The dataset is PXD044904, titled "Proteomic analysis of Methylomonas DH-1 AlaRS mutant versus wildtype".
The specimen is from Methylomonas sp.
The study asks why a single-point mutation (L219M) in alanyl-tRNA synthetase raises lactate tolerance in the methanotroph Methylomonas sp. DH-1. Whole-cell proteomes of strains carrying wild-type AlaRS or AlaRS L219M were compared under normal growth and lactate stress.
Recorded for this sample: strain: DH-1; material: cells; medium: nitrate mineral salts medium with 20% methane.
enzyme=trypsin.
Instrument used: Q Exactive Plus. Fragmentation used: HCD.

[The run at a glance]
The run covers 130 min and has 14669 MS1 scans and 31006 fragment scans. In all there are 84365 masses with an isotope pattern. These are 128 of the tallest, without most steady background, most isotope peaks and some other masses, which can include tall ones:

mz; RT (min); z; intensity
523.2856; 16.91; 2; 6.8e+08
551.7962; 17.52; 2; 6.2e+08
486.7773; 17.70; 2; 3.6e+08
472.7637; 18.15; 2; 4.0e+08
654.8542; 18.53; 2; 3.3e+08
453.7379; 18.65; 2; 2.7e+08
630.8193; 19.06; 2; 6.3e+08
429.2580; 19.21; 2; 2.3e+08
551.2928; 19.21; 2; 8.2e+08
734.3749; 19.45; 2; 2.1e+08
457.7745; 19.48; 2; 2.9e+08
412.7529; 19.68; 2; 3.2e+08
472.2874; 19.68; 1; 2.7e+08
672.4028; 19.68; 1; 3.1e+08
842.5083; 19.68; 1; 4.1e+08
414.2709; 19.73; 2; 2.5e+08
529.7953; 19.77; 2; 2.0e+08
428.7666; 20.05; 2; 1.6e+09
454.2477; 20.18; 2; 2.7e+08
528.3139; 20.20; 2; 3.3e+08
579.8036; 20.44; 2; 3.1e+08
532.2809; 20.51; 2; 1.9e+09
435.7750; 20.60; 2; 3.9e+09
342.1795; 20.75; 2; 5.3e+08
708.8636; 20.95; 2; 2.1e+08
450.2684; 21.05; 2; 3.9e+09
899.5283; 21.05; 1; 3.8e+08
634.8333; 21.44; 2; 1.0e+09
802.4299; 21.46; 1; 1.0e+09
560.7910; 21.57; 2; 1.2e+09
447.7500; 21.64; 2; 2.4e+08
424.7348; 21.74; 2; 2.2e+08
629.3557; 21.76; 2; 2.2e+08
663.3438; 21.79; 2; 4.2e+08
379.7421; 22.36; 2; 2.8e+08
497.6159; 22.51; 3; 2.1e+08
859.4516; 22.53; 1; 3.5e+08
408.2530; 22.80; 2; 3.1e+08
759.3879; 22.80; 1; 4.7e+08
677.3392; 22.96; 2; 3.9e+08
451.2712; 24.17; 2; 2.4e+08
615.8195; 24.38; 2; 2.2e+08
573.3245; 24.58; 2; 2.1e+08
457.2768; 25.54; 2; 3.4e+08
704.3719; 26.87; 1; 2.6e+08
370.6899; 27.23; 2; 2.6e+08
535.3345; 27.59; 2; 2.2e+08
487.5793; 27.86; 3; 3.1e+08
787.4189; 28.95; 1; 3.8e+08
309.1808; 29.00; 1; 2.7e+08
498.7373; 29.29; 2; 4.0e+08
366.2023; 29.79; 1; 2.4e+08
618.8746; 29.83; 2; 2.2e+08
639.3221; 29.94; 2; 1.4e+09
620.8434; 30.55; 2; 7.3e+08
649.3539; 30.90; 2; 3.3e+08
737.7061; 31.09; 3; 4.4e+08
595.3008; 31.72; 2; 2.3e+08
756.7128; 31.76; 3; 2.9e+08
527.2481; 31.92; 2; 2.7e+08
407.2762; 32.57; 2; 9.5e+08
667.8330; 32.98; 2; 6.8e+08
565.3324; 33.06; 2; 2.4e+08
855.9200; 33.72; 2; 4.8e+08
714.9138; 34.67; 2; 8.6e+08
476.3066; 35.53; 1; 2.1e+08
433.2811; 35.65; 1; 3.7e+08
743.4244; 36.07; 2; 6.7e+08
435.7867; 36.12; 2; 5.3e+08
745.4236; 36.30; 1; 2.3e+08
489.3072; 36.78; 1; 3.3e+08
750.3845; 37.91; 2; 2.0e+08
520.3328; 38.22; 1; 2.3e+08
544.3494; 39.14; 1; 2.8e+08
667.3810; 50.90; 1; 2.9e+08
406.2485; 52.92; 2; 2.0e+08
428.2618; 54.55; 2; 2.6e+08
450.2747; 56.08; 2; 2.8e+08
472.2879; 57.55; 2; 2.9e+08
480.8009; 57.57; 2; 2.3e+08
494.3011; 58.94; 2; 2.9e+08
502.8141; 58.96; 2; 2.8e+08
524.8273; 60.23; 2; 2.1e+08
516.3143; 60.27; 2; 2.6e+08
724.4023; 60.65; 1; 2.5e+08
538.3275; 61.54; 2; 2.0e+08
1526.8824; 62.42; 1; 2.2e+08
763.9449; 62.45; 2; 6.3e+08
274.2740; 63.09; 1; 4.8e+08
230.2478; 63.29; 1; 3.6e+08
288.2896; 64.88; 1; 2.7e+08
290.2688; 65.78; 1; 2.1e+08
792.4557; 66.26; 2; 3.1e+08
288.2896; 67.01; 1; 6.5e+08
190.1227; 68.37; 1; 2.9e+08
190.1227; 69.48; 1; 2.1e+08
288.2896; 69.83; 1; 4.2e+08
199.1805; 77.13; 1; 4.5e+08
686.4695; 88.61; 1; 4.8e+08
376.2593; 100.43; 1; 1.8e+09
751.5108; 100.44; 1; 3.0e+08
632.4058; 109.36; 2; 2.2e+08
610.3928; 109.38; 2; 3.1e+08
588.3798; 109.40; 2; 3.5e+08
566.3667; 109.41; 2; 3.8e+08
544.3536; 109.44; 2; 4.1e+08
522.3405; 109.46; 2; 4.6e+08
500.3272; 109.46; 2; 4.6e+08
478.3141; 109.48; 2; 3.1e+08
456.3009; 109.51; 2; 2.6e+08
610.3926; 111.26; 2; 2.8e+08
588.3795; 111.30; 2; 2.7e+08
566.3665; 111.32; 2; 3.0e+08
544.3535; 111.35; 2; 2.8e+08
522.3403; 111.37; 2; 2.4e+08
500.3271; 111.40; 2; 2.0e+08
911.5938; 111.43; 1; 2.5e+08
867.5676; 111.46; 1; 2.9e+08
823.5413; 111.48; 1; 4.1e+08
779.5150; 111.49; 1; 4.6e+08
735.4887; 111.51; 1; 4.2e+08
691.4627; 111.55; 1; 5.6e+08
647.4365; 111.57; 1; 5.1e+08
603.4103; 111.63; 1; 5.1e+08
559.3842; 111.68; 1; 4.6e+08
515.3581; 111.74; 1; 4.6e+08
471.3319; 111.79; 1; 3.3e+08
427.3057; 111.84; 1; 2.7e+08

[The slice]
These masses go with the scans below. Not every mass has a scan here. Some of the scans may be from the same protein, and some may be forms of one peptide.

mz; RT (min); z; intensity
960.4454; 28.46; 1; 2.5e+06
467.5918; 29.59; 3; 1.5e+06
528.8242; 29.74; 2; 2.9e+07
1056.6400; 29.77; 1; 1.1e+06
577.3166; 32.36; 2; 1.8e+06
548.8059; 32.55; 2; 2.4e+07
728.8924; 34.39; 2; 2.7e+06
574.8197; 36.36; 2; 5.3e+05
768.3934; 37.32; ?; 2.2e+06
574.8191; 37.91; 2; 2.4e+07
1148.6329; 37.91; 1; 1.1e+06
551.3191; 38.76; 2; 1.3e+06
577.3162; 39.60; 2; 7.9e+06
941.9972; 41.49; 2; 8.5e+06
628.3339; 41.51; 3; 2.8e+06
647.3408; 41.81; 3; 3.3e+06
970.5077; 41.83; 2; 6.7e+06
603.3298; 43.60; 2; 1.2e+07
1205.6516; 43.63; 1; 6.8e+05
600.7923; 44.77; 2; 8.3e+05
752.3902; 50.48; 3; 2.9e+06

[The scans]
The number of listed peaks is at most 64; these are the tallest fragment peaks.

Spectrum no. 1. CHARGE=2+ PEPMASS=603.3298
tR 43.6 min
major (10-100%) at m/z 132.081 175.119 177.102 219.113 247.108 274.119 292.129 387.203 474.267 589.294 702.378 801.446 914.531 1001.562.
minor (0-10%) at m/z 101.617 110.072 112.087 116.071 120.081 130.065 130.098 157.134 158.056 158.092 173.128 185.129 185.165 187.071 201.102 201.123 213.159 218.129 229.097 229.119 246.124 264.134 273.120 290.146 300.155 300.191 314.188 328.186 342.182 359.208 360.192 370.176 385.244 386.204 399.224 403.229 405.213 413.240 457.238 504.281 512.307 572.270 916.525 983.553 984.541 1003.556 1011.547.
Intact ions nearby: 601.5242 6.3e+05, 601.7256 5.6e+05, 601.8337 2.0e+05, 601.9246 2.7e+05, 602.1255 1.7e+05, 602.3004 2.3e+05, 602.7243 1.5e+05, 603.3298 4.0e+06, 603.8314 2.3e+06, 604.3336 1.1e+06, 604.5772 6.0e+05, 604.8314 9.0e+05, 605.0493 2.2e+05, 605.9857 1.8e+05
Ions assigned: y1+ +R (175.119); y2+ +D (290.146); y3+ +I (403.229); y4+ +A (474.267); y5+ +D (589.294); y6+ +I (702.378); y7+ +V (801.446); y8+ +L (914.531); y9+ +S (1001.562); b2+ +(cam)-FS (292.129); b3+ +L (405.213); b4+ +V (504.281); y1-NH3+ (158.092); y2-NH3+ (273.120); y3-NH3+ (386.204); y4-NH3+ (457.238); y5-NH3+ (572.270); y9-H2O+ (983.553); y9-NH3+ (984.541); b2-H2O+ (274.119); b3-H2O+ (387.203); a1+ (177.102); a2+ (264.134); internal-AI-CO (157.134); internal-SL-CO (173.128); internal-AI (185.129); internal-LV-CO (185.165); internal-DA (187.071); internal-SL (201.123); internal-LV (213.159); internal-ID (229.119); internal-IDA (300.155); internal-SLV (300.191); internal-VID (328.186); internal-VIDA (399.224); internal-IDAI (413.240); immonium R-NH3 (112.087); immonium F (120.081)
Top candidate: (cam)-FSLVIDAIDR
Match probability: 0.90

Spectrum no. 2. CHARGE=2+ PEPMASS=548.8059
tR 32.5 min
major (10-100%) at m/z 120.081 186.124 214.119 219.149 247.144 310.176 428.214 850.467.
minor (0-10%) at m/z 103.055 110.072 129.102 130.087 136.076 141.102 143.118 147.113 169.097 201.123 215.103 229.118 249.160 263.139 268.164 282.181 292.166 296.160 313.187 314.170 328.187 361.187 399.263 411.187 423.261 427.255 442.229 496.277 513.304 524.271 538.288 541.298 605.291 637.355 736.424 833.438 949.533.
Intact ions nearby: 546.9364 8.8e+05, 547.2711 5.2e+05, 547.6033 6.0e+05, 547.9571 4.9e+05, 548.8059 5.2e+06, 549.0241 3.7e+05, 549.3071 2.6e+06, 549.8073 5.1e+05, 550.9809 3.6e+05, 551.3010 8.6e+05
Ions assigned: y1+ +K (147.113); y2+ +Y (310.176); y3+ +L (423.261); y4+ +D (538.288); y5+ +V (637.355); y6+ +V (736.424); y7+ +N (850.467); y8+ +V (949.533); b2+ +FV (247.144); b3+ +N (361.187); y1-H2O+ (129.102); y1-NH3+ (130.087); y2-H2O+ (292.166); y7-NH3+ (833.438); a2+ (219.149); internal-VN-CO (186.124); internal-DL-CO (201.123); internal-VN (214.119); internal-VD (215.103); internal-DL (229.118); internal-VNV (313.187); internal-VVD (314.170); internal-VDL (328.187); internal-VVDL (427.255); internal-NVVD (428.214); immonium F (120.081); immonium Y (136.076)
Top candidate: FVNVVDLYK
Match probability: 0.99

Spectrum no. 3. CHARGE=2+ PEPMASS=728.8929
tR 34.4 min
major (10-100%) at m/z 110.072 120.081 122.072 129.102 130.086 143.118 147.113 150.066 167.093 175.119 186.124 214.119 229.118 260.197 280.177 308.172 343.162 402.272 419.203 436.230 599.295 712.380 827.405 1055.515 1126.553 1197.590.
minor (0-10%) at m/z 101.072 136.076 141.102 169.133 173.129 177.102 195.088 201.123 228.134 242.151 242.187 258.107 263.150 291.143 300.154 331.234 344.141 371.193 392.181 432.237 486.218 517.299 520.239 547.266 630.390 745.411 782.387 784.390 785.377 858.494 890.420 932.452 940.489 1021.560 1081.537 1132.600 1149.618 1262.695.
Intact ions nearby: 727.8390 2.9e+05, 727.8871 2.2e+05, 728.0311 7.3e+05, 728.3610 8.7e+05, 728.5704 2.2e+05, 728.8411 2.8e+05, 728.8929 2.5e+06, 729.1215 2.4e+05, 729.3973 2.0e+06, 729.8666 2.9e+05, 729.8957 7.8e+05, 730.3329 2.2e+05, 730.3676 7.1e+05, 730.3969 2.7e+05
Ions assigned: y1+ +K (147.113); y2+ +I (260.197); y3+ +A (331.234); y4+ +A (402.272); y5+ +D (517.299); y7+ +DI (745.411); y8+ +L (858.494); y9+ +Y (1021.560); y10+ +Q (1149.618); y11+ +L (1262.695); b1+ +(cam)-H (195.088); b2+ +L (308.172); b3+ +Q (436.230); b4+ +Y (599.295); b5+ +L (712.380); b6+ +D (827.405); b7+ +I (940.489); b8+ +D (1055.515); b9+ +A (1126.553); b10+ +A (1197.590); y1-H2O+ (129.102); y1-NH3+ (130.086); y2-H2O+ (242.187); y10-NH3+ (1132.600); b3-NH3+ (419.203); a1+ (167.093); a2+ (280.177); internal-LD-CO (201.123); internal-LD (229.118); internal-LQ (242.151); internal-DAA (258.107); internal-IDA (300.154); internal-IDAA (371.193); internal-YLD (392.181); internal-QYLD (520.239); immonium Q (101.072); immonium H (110.072); immonium Y (136.076)
Top candidate: (cam)-HLQYLDIDAAIK
Match probability: 0.60
Could also be: H(cam)LQYLDIDAAIK, probability 0.30

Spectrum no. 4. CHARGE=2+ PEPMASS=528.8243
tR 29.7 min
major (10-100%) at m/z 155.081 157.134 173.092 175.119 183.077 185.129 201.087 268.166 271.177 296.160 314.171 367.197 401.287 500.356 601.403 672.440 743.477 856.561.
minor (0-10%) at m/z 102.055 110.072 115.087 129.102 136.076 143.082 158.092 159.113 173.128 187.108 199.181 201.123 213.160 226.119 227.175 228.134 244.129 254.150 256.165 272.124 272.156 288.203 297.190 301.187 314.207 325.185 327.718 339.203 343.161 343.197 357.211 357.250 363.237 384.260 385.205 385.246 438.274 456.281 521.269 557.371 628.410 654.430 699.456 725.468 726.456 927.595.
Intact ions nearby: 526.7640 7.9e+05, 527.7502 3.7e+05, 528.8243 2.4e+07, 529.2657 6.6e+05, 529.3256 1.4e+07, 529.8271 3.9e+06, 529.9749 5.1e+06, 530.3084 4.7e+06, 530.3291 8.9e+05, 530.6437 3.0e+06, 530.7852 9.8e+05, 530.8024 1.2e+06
Ions assigned: y1+ +R (175.119); y2+ +L (288.203); y3+ +I (401.287); y4+ +V (500.356); y5+ +T (601.403); y6+ +A (672.440); y7+ +A (743.477); y8+ +L (856.561); y9+ +A (927.595); b2+ +EA (201.087); b3+ +L (314.171); b4+ +A (385.205); y1-NH3+ (158.092); y2-NH3+ (271.177); y3-NH3+ (384.260); y6-H2O+ (654.430); y6-H2O++ (327.718); y7-H2O+ (725.468); y7-NH3+ (726.456); y7-H2O++ (363.237); b2-H2O+ (183.077); b3-H2O+ (296.160); b4-H2O+ (367.197); a1+ (102.055); a2+ (173.092); a4+ (357.211); internal-AA-CO (115.087); internal-AA (143.082); internal-AL-CO (157.134); internal-TV-CO (173.128); internal-AL (185.129); internal-IL-CO (199.181); internal-TV (201.123); internal-VI (213.160); internal-AAT-H2O (226.119); internal-IL (227.175); internal-AAT (244.129); internal-ALA (256.165); internal-TVI (314.207); internal-AATV (343.197); internal-ATVI (385.246)
Top candidate: EALAATVILR
Match probability: 0.99

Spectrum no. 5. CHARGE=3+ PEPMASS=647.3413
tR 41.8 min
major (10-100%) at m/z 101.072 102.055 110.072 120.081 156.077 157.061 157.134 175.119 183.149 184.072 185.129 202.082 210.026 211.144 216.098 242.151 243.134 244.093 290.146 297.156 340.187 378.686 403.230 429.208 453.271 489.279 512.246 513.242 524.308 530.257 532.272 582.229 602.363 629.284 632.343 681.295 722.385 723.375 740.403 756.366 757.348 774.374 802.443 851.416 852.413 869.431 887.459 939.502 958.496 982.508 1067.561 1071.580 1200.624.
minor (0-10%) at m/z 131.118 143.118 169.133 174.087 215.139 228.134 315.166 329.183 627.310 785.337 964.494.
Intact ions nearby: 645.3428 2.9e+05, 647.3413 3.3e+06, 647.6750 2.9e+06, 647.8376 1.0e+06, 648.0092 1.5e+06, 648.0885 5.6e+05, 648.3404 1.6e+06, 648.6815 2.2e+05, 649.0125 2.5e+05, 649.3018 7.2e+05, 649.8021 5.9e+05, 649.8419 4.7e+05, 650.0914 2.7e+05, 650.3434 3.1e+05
Ions assigned: y1+ +R (175.119); y2+ +D (290.146); y3+ +I (403.230); y4+ +E (532.272); y6+ +QN (774.374); y7+ +I (887.459); y8+ +A (958.496); y9+ +L (1071.580); y10+ +E (1200.624); b2+ +(cam)-GS (202.082); b3+ +I (315.166); b4+ +N (429.208); b5+ +T (530.257); b6+ +P (627.310); b8+ +LE (869.431); y5-NH3+ (629.284); y6-H2O+ (756.366); y6-NH3+ (757.348); y6-H2O++ (378.686); b2-H2O+ (184.072); b3-H2O+ (297.156); b5-H2O+ (512.246); b7-H2O+ (722.385); b8-NH3+ (852.413); a2+ (174.087); internal-LA-CO (157.134); internal-PL-CO (183.149); internal-LA (185.129); internal-PL (211.144); internal-LE-CO (215.139); internal-NT (216.098); internal-IN (228.134); internal-IQ (242.151); internal-LE (243.134); internal-NE (244.093); internal-INT (329.183); internal-PLE (340.187); internal-PLEL (453.271); internal-PLELA (524.308); immonium Q (101.072); immonium E (102.055)
Top candidate: (cam)-GSINTPLELAIQNEIDR
Match probability: 0.70
Could also be: other, probability 0.30

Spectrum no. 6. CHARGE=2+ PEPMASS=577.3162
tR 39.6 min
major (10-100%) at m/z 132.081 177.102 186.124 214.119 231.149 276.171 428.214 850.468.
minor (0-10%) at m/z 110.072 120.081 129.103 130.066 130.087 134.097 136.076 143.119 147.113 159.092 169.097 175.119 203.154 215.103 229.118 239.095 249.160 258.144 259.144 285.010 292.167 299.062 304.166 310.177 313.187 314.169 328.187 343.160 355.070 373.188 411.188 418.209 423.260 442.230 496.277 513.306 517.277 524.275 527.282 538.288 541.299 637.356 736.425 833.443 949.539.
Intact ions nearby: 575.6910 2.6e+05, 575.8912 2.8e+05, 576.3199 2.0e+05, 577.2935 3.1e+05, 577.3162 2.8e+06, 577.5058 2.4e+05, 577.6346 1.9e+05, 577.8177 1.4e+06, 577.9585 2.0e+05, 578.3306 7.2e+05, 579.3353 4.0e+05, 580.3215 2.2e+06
Relative to scan 2, the neutral mass is about 57.02 Da heavier. The peaks in common include scan 2's y1+, y2+, y3+, y4+, y5+, y6+, y7+ and y8+. Moved by the same mass: scan 2's b2+ to 304.166, b3+ to 418.209.
Ions assigned: y1+ +K (147.113); y2+ +Y (310.177); y3+ +L (423.260); y4+ +D (538.288); y5+ +V (637.356); y6+ +V (736.425); y7+ +N (850.468); y8+ +V (949.539); b2+ +(cam)-FV (304.166); b3+ +N (418.209); b4+ +V (517.277); y1-H2O+ (129.103); y1-NH3+ (130.087); y2-H2O+ (292.167); y7-NH3+ (833.443); a1+ (177.102); a2+ (276.171); internal-VN-CO (186.124); internal-VN (214.119); internal-VD (215.103); internal-DL (229.118); internal-VNV (313.187); internal-VVD (314.169); internal-VDL (328.187); internal-NVVD (428.214); immonium F (120.081); immonium Y (136.076)
Top candidate: (cam)-FVNVVDLYK
Match probability: 0.85
Could also be: other, probability 0.15

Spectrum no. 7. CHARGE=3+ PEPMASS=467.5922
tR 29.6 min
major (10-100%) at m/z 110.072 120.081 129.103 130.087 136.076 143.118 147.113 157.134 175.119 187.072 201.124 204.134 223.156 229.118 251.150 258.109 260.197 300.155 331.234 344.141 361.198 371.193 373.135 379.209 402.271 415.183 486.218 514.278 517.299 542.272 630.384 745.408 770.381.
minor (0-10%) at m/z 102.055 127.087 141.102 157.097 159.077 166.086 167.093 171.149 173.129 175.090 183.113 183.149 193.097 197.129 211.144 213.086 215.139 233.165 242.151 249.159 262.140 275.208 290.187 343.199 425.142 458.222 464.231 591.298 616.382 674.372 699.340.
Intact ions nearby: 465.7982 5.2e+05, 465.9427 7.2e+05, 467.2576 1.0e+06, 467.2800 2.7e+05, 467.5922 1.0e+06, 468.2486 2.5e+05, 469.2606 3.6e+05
Ions assigned: y1+ +K (147.113); y2+ +I (260.197); y3+ +A (331.234); y4+ +A (402.271); y5+ +D (517.299); y6+ +I (630.384); y7+ +D (745.408); b2+ +HL (251.150); b3+ +Q (379.209); b4+ +Y (542.272); b6+ +LD (770.381); y1-H2O+ (129.103); y1-NH3+ (130.087); b3-H2O+ (361.198); a2+ (223.156); a4+ (514.278); internal-DA-CO (159.077); internal-DA (187.072); internal-LD-CO (201.124); internal-LD (229.118); internal-LQ (242.151); internal-DAA (258.109); internal-IDA (300.155); internal-IDAA (371.193); internal-DIDA (415.183); immonium H (110.072); immonium Y (136.076)
Top candidate: HLQYLDIDAAIK picked at isotope +1
Match probability: 0.99

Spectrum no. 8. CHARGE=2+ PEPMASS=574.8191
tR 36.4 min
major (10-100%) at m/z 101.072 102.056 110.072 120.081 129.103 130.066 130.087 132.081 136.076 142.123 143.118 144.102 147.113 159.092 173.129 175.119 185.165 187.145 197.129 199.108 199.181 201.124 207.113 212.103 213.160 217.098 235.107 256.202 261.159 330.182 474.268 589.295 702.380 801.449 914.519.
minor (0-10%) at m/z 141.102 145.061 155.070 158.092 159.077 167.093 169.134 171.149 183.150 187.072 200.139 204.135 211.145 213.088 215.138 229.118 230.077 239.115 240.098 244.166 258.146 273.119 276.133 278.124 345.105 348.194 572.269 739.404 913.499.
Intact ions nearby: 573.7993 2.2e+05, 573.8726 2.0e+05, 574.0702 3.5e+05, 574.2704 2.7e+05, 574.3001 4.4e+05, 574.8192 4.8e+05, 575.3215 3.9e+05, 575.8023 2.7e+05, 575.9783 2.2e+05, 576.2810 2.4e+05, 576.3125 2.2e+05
Against scan 1, this peptide measures about 57.02 Da lighter. Recurring here: scan 1's y1+, y4+, y5+, y6+ and y7+. Shifted by that mass: that scan's b2+ to 235.107, b3+ to 348.194.
Ions assigned: y1+ +R (175.119); y4+ +AID (474.268); y5+ +D (589.295); y6+ +I (702.380); y7+ +V (801.449); b2+ +FS (235.107); b3+ +L (348.194); y1-NH3+ (158.092); y2-NH3+ (273.119); y5-NH3+ (572.269); b2-H2O+ (217.098); b3-H2O+ (330.182); a2+ (207.113); internal-DA-CO (159.077); internal-SL-CO (173.129); internal-LV-CO (185.165); internal-DA (187.072); internal-SL (201.124); internal-LV (213.160); internal-ID (229.118); immonium F (120.081)
Top candidate: FSLVIDAIDR
Match probability: 0.99

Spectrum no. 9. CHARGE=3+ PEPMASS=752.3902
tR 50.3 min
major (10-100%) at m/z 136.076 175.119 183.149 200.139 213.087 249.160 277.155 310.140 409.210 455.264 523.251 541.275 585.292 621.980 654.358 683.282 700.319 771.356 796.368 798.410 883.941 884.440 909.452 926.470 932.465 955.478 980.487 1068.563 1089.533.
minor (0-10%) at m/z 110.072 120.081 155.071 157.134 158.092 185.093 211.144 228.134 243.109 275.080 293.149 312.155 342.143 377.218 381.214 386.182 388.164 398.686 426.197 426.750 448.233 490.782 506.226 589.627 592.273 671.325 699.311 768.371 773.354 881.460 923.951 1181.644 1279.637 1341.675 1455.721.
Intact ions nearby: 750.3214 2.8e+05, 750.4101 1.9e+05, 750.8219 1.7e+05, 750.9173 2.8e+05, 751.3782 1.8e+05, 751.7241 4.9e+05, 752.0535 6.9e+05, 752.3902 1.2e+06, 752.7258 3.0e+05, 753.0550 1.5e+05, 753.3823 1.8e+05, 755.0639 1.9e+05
Ions assigned: y1+ +R (175.119); y3+ +C(cam)L (448.233); y4+ +H (585.292); y4++ (293.149); y5+ +D (700.319); y6+ +A (771.356); y6++ (386.182); y7+ +I (884.440); y8+ +A (955.478); y9+ +L (1068.563); y10+ +L (1181.644); y11+ +C(cam) (1341.675); y12+ +N (1455.721); y15++ +PDV (883.941); y16++ +P (932.465); y16+++ (621.980); b2+ +IY (277.155); y1-NH3+ (158.092); y16-NH3++ (923.951); y17-NH3++ (980.487); a2+ (249.160); internal-LP-CO (183.149); internal-PD-CO (185.093); internal-LP (211.144); internal-PD (213.087); internal-NC(cam) (275.080); internal-PPD (310.140); internal-PDV (312.155); internal-NC(cam)L (388.164); internal-PPDV (409.210); internal-PDVN (426.197); internal-PPDVN (523.251); internal-PPDVNC(cam) (683.282); internal-PDVNC(cam)L (699.311); immonium H (110.072); immonium Y (136.076)
Top candidate: IYLPPDVNC(cam)LLAIADHC(cam)LR picked at isotope +2
Match probability: 0.99

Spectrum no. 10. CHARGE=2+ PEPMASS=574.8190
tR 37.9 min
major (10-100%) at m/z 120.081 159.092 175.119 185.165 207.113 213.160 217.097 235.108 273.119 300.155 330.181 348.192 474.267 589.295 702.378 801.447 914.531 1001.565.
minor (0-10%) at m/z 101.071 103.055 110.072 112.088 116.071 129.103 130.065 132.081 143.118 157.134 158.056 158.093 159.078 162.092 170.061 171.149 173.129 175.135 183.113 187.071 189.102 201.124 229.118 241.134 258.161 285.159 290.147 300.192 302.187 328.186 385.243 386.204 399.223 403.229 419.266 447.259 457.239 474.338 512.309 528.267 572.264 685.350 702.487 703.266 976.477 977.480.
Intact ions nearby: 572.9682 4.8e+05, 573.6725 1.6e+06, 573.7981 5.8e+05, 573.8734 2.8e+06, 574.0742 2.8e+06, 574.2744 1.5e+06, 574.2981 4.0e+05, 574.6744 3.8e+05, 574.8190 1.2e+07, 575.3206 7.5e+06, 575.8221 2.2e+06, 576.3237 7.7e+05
Same precursor as scan 8. Shared peaks include scan 8's b2+, b3+, y1+, y4+, y5+, y6+ and y7+.
Ions assigned: y1+ +R (175.119); y2+ +D (290.147); y3+ +I (403.229); y4+ +A (474.267); y5+ +D (589.295); y6+ +I (702.378); y7+ +V (801.447); y8+ +L (914.531); y9+ +S (1001.565); b2+ +FS (235.108); b3+ +L (348.192); b4+ +V (447.259); y1-NH3+ (158.093); y2-NH3+ (273.119); y3-NH3+ (386.204); y4-NH3+ (457.239); y5-NH3+ (572.264); y6-NH3+ (685.350); b2-H2O+ (217.097); b3-H2O+ (330.181); a2+ (207.113); a4+ (419.266); internal-DA-CO (159.078); internal-SL-CO (173.129); internal-SL-H2O (183.113); internal-LV-CO (185.165); internal-DA (187.071); internal-SL (201.124); internal-LV (213.160); internal-ID (229.118); internal-IDA (300.155); internal-SLV (300.192); internal-VID (328.186); internal-VIDA (399.223); immonium R-NH3 (112.088); immonium F (120.081)
Top candidate: FSLVIDAIDR
Match probability: 0.99

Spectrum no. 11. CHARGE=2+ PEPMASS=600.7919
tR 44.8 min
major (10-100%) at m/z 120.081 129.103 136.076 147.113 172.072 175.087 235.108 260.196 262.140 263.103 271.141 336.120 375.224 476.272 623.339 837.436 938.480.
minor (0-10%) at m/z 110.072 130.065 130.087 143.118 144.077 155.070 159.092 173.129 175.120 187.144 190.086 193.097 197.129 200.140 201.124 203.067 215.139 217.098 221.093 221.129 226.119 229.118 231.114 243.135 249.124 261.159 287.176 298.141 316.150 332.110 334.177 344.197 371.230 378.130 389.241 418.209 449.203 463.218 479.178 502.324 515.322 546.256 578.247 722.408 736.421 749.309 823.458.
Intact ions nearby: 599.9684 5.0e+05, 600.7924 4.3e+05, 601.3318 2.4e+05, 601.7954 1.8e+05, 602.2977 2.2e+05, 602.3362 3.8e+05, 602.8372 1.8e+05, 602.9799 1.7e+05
Ions assigned: y1+ +K (147.113); y2+ +D (262.140); y3+ +L (375.224); y4+ +T (476.272); y5+ +F (623.339); y6+ +L (736.421); y7+ +S (823.458); y8+ +D (938.480); b2+ +DF (263.103); b3+ +D (378.130); b5+ +SL (578.247); y1-H2O+ (129.103); y1-NH3+ (130.087); a2+ (235.108); internal-SL-CO (173.129); internal-TL-CO (187.144); internal-TL-H2O (197.129); internal-SL (201.124); internal-DS (203.067); internal-TL (215.139); internal-FT-CO (221.129); internal-LD (229.118); internal-FT-H2O (231.114); internal-FT (249.124); internal-LF (261.159); internal-DSL-H2O (298.141); internal-DSL (316.150); internal-FDSL (463.218); immonium F (120.081)
Top candidate: DFDSLFTLDK
Match probability: 0.99

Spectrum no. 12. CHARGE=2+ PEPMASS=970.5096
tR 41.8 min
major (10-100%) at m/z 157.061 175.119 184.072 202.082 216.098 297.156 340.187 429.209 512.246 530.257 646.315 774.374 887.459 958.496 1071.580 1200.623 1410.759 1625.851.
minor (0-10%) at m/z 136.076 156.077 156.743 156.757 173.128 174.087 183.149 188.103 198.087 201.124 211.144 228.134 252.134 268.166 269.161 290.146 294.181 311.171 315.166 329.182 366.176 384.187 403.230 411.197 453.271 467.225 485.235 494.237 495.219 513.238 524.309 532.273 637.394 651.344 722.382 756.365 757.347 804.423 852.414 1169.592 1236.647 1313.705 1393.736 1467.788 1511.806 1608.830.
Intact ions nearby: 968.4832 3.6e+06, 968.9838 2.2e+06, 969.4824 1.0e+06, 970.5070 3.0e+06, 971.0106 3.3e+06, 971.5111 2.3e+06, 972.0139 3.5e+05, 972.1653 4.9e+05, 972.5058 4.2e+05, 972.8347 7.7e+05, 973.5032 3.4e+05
Ions assigned: y1+ +R (175.119); y2+ +D (290.146); y3+ +I (403.230); y4+ +E (532.273); y5+ +N (646.315); y6+ +Q (774.374); y7+ +I (887.459); y8+ +A (958.496); y9+ +L (1071.580); y10+ +E (1200.623); y11+ +L (1313.705); y12+ +P (1410.759); y13+ +T (1511.806); y14+ +N (1625.851); b2+ +(cam)-GS (202.082); b3+ +I (315.166); b4+ +N (429.209); b5+ +T (530.257); y6-H2O+ (756.365); y6-NH3+ (757.347); y12-NH3+ (1393.736); y14-NH3+ (1608.830); y14-H2O++ (804.423); b2-H2O+ (184.072); b3-H2O+ (297.156); b4-H2O+ (411.197); b5-H2O+ (512.246); b7-H2O+ (722.382); b8-NH3+ (852.414); a2+ (174.087); internal-SI-CO (173.128); internal-PL-CO (183.149); internal-NT-CO (188.103); internal-NT-H2O (198.087); internal-SI (201.124); internal-PL (211.144); internal-NT (216.098); internal-IN (228.134); internal-INT-H2O (311.171); internal-INT (329.182); internal-PLE (340.187); internal-PLEL (453.271); internal-IQNE (485.235); internal-PLELA (524.309); internal-PLELAI (637.394)
Top candidate: (cam)-GSINTPLELAIQNEIDR
Match probability: 0.70
Could also be: other, probability 0.30

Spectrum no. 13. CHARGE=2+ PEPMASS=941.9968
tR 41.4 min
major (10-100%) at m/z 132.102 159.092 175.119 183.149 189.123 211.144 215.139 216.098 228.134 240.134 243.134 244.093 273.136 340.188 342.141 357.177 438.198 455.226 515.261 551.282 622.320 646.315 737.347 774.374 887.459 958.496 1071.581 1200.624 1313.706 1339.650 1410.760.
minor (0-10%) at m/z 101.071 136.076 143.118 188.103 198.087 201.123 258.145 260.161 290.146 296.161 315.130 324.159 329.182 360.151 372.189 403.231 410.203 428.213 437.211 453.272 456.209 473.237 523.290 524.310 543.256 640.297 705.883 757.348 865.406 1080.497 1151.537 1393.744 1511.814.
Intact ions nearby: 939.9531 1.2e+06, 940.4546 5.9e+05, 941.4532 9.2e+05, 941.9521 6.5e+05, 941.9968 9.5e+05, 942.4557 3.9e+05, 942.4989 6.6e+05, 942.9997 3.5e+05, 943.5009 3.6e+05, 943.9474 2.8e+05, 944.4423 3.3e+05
Ions assigned: y1+ +R (175.119); y2+ +D (290.146); y3+ +I (403.231); y5+ +NE (646.315); y6+ +Q (774.374); y7+ +I (887.459); y8+ +A (958.496); y9+ +L (1071.581); y10+ +E (1200.624); y11+ +L (1313.706); y12+ +P (1410.760); y12++ (705.883); y13+ +T (1511.814); b3+ +GSI (258.145); b4+ +N (372.189); b5+ +T (473.237); y6-NH3+ (757.348); y12-NH3+ (1393.744); b3-H2O+ (240.134); b5-H2O+ (455.226); b5-NH3+ (456.209); internal-PL-CO (183.149); internal-NT-CO (188.103); internal-NT-H2O (198.087); internal-SI (201.123); internal-PL (211.144); internal-LE-CO (215.139); internal-NT (216.098); internal-IN (228.134); internal-LE (243.134); internal-NE (244.093); internal-INT (329.182); internal-PLE (340.188); internal-NEI (357.177); internal-PLEL (453.272); internal-PLELA (524.310); immonium Q (101.071)
Top candidate: GSINTPLELAIQNEIDR
Match probability: 0.99

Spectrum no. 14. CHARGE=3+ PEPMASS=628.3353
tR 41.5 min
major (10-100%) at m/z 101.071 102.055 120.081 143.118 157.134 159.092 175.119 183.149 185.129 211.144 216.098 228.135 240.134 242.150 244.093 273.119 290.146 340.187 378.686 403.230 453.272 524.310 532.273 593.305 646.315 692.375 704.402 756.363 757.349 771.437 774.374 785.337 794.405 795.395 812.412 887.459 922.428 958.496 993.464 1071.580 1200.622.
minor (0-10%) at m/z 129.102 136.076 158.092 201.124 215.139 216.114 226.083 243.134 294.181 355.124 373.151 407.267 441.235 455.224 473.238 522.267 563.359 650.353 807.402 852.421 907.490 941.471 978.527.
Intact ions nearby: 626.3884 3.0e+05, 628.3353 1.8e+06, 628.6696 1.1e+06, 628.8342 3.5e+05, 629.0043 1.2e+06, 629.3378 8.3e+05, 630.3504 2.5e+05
The same neutral mass as scan 13, at another charge and at about the same time. Recurring here: scan 13's y2+, y3+, y5+, y6+, y7+, y8+, y9+ and y10+.
Ions assigned: y1+ +R (175.119); y2+ +D (290.146); y3+ +I (403.230); y4+ +E (532.273); y5+ +N (646.315); y6+ +Q (774.374); y7+ +I (887.459); y8+ +A (958.496); y9+ +L (1071.580); y10+ +E (1200.622); b5+ (473.238); b8+ +PLE (812.412); y1-NH3+ (158.092); y2-NH3+ (273.119); y6-H2O+ (756.363); y6-NH3+ (757.349); y6-H2O++ (378.686); y8-NH3+ (941.471); b3-H2O+ (240.134); b5-H2O+ (455.224); b8-H2O+ (794.405); b8-NH3+ (795.395); b9-H2O+ (907.490); b10-H2O+ (978.527); internal-LA-CO (157.134); internal-PL-CO (183.149); internal-LA (185.129); internal-SI (201.124); internal-PL (211.144); internal-LE-CO (215.139); internal-NT (216.098); internal-NE-H2O (226.083); internal-IN (228.135); internal-IQ (242.150); internal-LE (243.134); internal-NE (244.093); internal-PLE (340.187); internal-TPLE (441.235); internal-PLEL (453.272); internal-PLELA (524.310); immonium Q (101.071); immonium E (102.055)
Top candidate: GSINTPLELAIQNEIDR
Match probability: 0.99

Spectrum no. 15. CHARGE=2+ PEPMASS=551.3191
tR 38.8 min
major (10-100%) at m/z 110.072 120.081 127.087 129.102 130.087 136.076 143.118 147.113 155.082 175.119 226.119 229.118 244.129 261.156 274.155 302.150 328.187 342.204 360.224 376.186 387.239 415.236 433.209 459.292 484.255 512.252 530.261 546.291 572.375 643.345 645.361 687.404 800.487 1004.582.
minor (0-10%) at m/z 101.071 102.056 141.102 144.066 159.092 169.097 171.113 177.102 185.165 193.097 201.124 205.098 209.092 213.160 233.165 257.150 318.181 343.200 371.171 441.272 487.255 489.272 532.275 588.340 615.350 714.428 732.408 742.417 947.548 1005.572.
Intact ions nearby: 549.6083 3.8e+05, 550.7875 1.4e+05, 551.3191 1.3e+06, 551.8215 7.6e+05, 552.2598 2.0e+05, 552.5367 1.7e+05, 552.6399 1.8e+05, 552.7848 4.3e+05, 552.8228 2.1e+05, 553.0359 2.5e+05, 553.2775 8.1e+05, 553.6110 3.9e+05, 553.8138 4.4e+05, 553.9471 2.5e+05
Ions assigned: y1+ +K (147.113); y2+ +N (261.156); y3+ +V (360.224); y4+ +V (459.292); y5+ +L (572.375); y6+ +D (687.404); y7+ +L (800.487); y8+ +F (947.548); y9+ +G (1004.582); b2+ +PG (155.082); b3+ +F (302.150); b4+ +L (415.236); b5+ +D (530.261); b6+ +L (643.345); b7+ +V (742.417); y1-H2O+ (129.102); y1-NH3+ (130.087); y2-NH3+ (244.129); y3-NH3+ (343.200); b5-H2O+ (512.252); a2+ (127.087); a3+ (274.155); a4+ (387.239); a6+ (615.350); internal-GF-CO (177.102); internal-LV-CO (185.165); internal-LD-CO (201.124); internal-GF (205.098); internal-LV (213.160); internal-LD (229.118); internal-GFL (318.181); internal-DLV (328.187); internal-LDL (342.204); internal-FLD (376.186); internal-GFLD (433.209); internal-LDLV (441.272); internal-FLDL (489.272); immonium F (120.081)
Top candidate: PGFLDLVVNK
Match probability: 0.99

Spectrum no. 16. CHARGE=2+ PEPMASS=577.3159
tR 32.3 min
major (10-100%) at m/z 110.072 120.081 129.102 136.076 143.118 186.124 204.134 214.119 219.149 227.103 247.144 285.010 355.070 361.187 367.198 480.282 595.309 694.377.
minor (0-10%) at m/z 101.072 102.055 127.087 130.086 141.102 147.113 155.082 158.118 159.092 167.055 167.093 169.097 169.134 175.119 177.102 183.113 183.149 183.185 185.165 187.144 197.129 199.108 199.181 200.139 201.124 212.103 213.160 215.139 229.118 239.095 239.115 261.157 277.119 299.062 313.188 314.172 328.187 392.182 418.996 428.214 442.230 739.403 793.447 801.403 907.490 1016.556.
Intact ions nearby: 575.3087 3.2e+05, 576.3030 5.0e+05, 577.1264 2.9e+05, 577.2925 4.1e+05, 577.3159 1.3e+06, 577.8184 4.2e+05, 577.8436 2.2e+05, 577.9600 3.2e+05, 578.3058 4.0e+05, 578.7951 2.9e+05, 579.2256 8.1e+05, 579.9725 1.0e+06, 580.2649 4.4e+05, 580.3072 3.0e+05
Ions assigned: none
Top candidate: no confident match

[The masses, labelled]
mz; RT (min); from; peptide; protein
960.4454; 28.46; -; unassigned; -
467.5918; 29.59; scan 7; HLQYLDIDAAIK picked at isotope +1; Probable phosphoketolase (A0A291IP25)
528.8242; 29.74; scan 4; EALAATVILR; Probable phosphoketolase (A0A291IP25)
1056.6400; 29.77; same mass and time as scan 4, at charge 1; EALAATVILR; Probable phosphoketolase (A0A291IP25)
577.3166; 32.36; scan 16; unassigned; -
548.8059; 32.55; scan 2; FVNVVDLYK; Probable phosphoketolase (A0A291IP25)
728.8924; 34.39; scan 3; (cam)-HLQYLDIDAAIK (site uncertain); Probable phosphoketolase (A0A291IP25)
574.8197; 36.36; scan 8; FSLVIDAIDR; Probable phosphoketolase (A0A291IP25)
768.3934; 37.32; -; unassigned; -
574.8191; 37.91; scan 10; FSLVIDAIDR; Probable phosphoketolase (A0A291IP25)
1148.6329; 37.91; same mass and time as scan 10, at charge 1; FSLVIDAIDR; Probable phosphoketolase (A0A291IP25)
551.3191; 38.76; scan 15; PGFLDLVVNK; Probable phosphoketolase (A0A291IP25)
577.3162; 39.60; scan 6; (cam)-FVNVVDLYK; Probable phosphoketolase (A0A291IP25)
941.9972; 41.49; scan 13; GSINTPLELAIQNEIDR; Probable phosphoketolase (A0A291IP25)
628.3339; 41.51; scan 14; GSINTPLELAIQNEIDR; Probable phosphoketolase (A0A291IP25)
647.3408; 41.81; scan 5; (cam)-GSINTPLELAIQNEIDR (uncertain); Probable phosphoketolase (A0A291IP25), if the peptide is right
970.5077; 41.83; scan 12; (cam)-GSINTPLELAIQNEIDR (uncertain); Probable phosphoketolase (A0A291IP25), if the peptide is right
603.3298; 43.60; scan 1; (cam)-FSLVIDAIDR; Probable phosphoketolase (A0A291IP25)
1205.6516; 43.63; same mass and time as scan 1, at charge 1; (cam)-FSLVIDAIDR; Probable phosphoketolase (A0A291IP25)
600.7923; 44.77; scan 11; DFDSLFTLDK; Probable phosphoketolase (A0A291IP25)
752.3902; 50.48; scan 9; IYLPPDVNC(cam)LLAIADHC(cam)LR picked at isotope +2; Probable phosphoketolase (A0A291IP25)

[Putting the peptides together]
- Scans 1, 2, 3, 4, 6, 7, 8, 9, 10, 11, 13, 14 and 15: 8 peptides of Probable phosphoketolase (A1356_13575, A0A291IP25, Methylomonas koyamae). These scans cover residues 540-549, 556-574, 589-600, 634-643, 653-661, 676-685 and 720-746 of its 788 residues. Scans 5 and 12 may belong here too.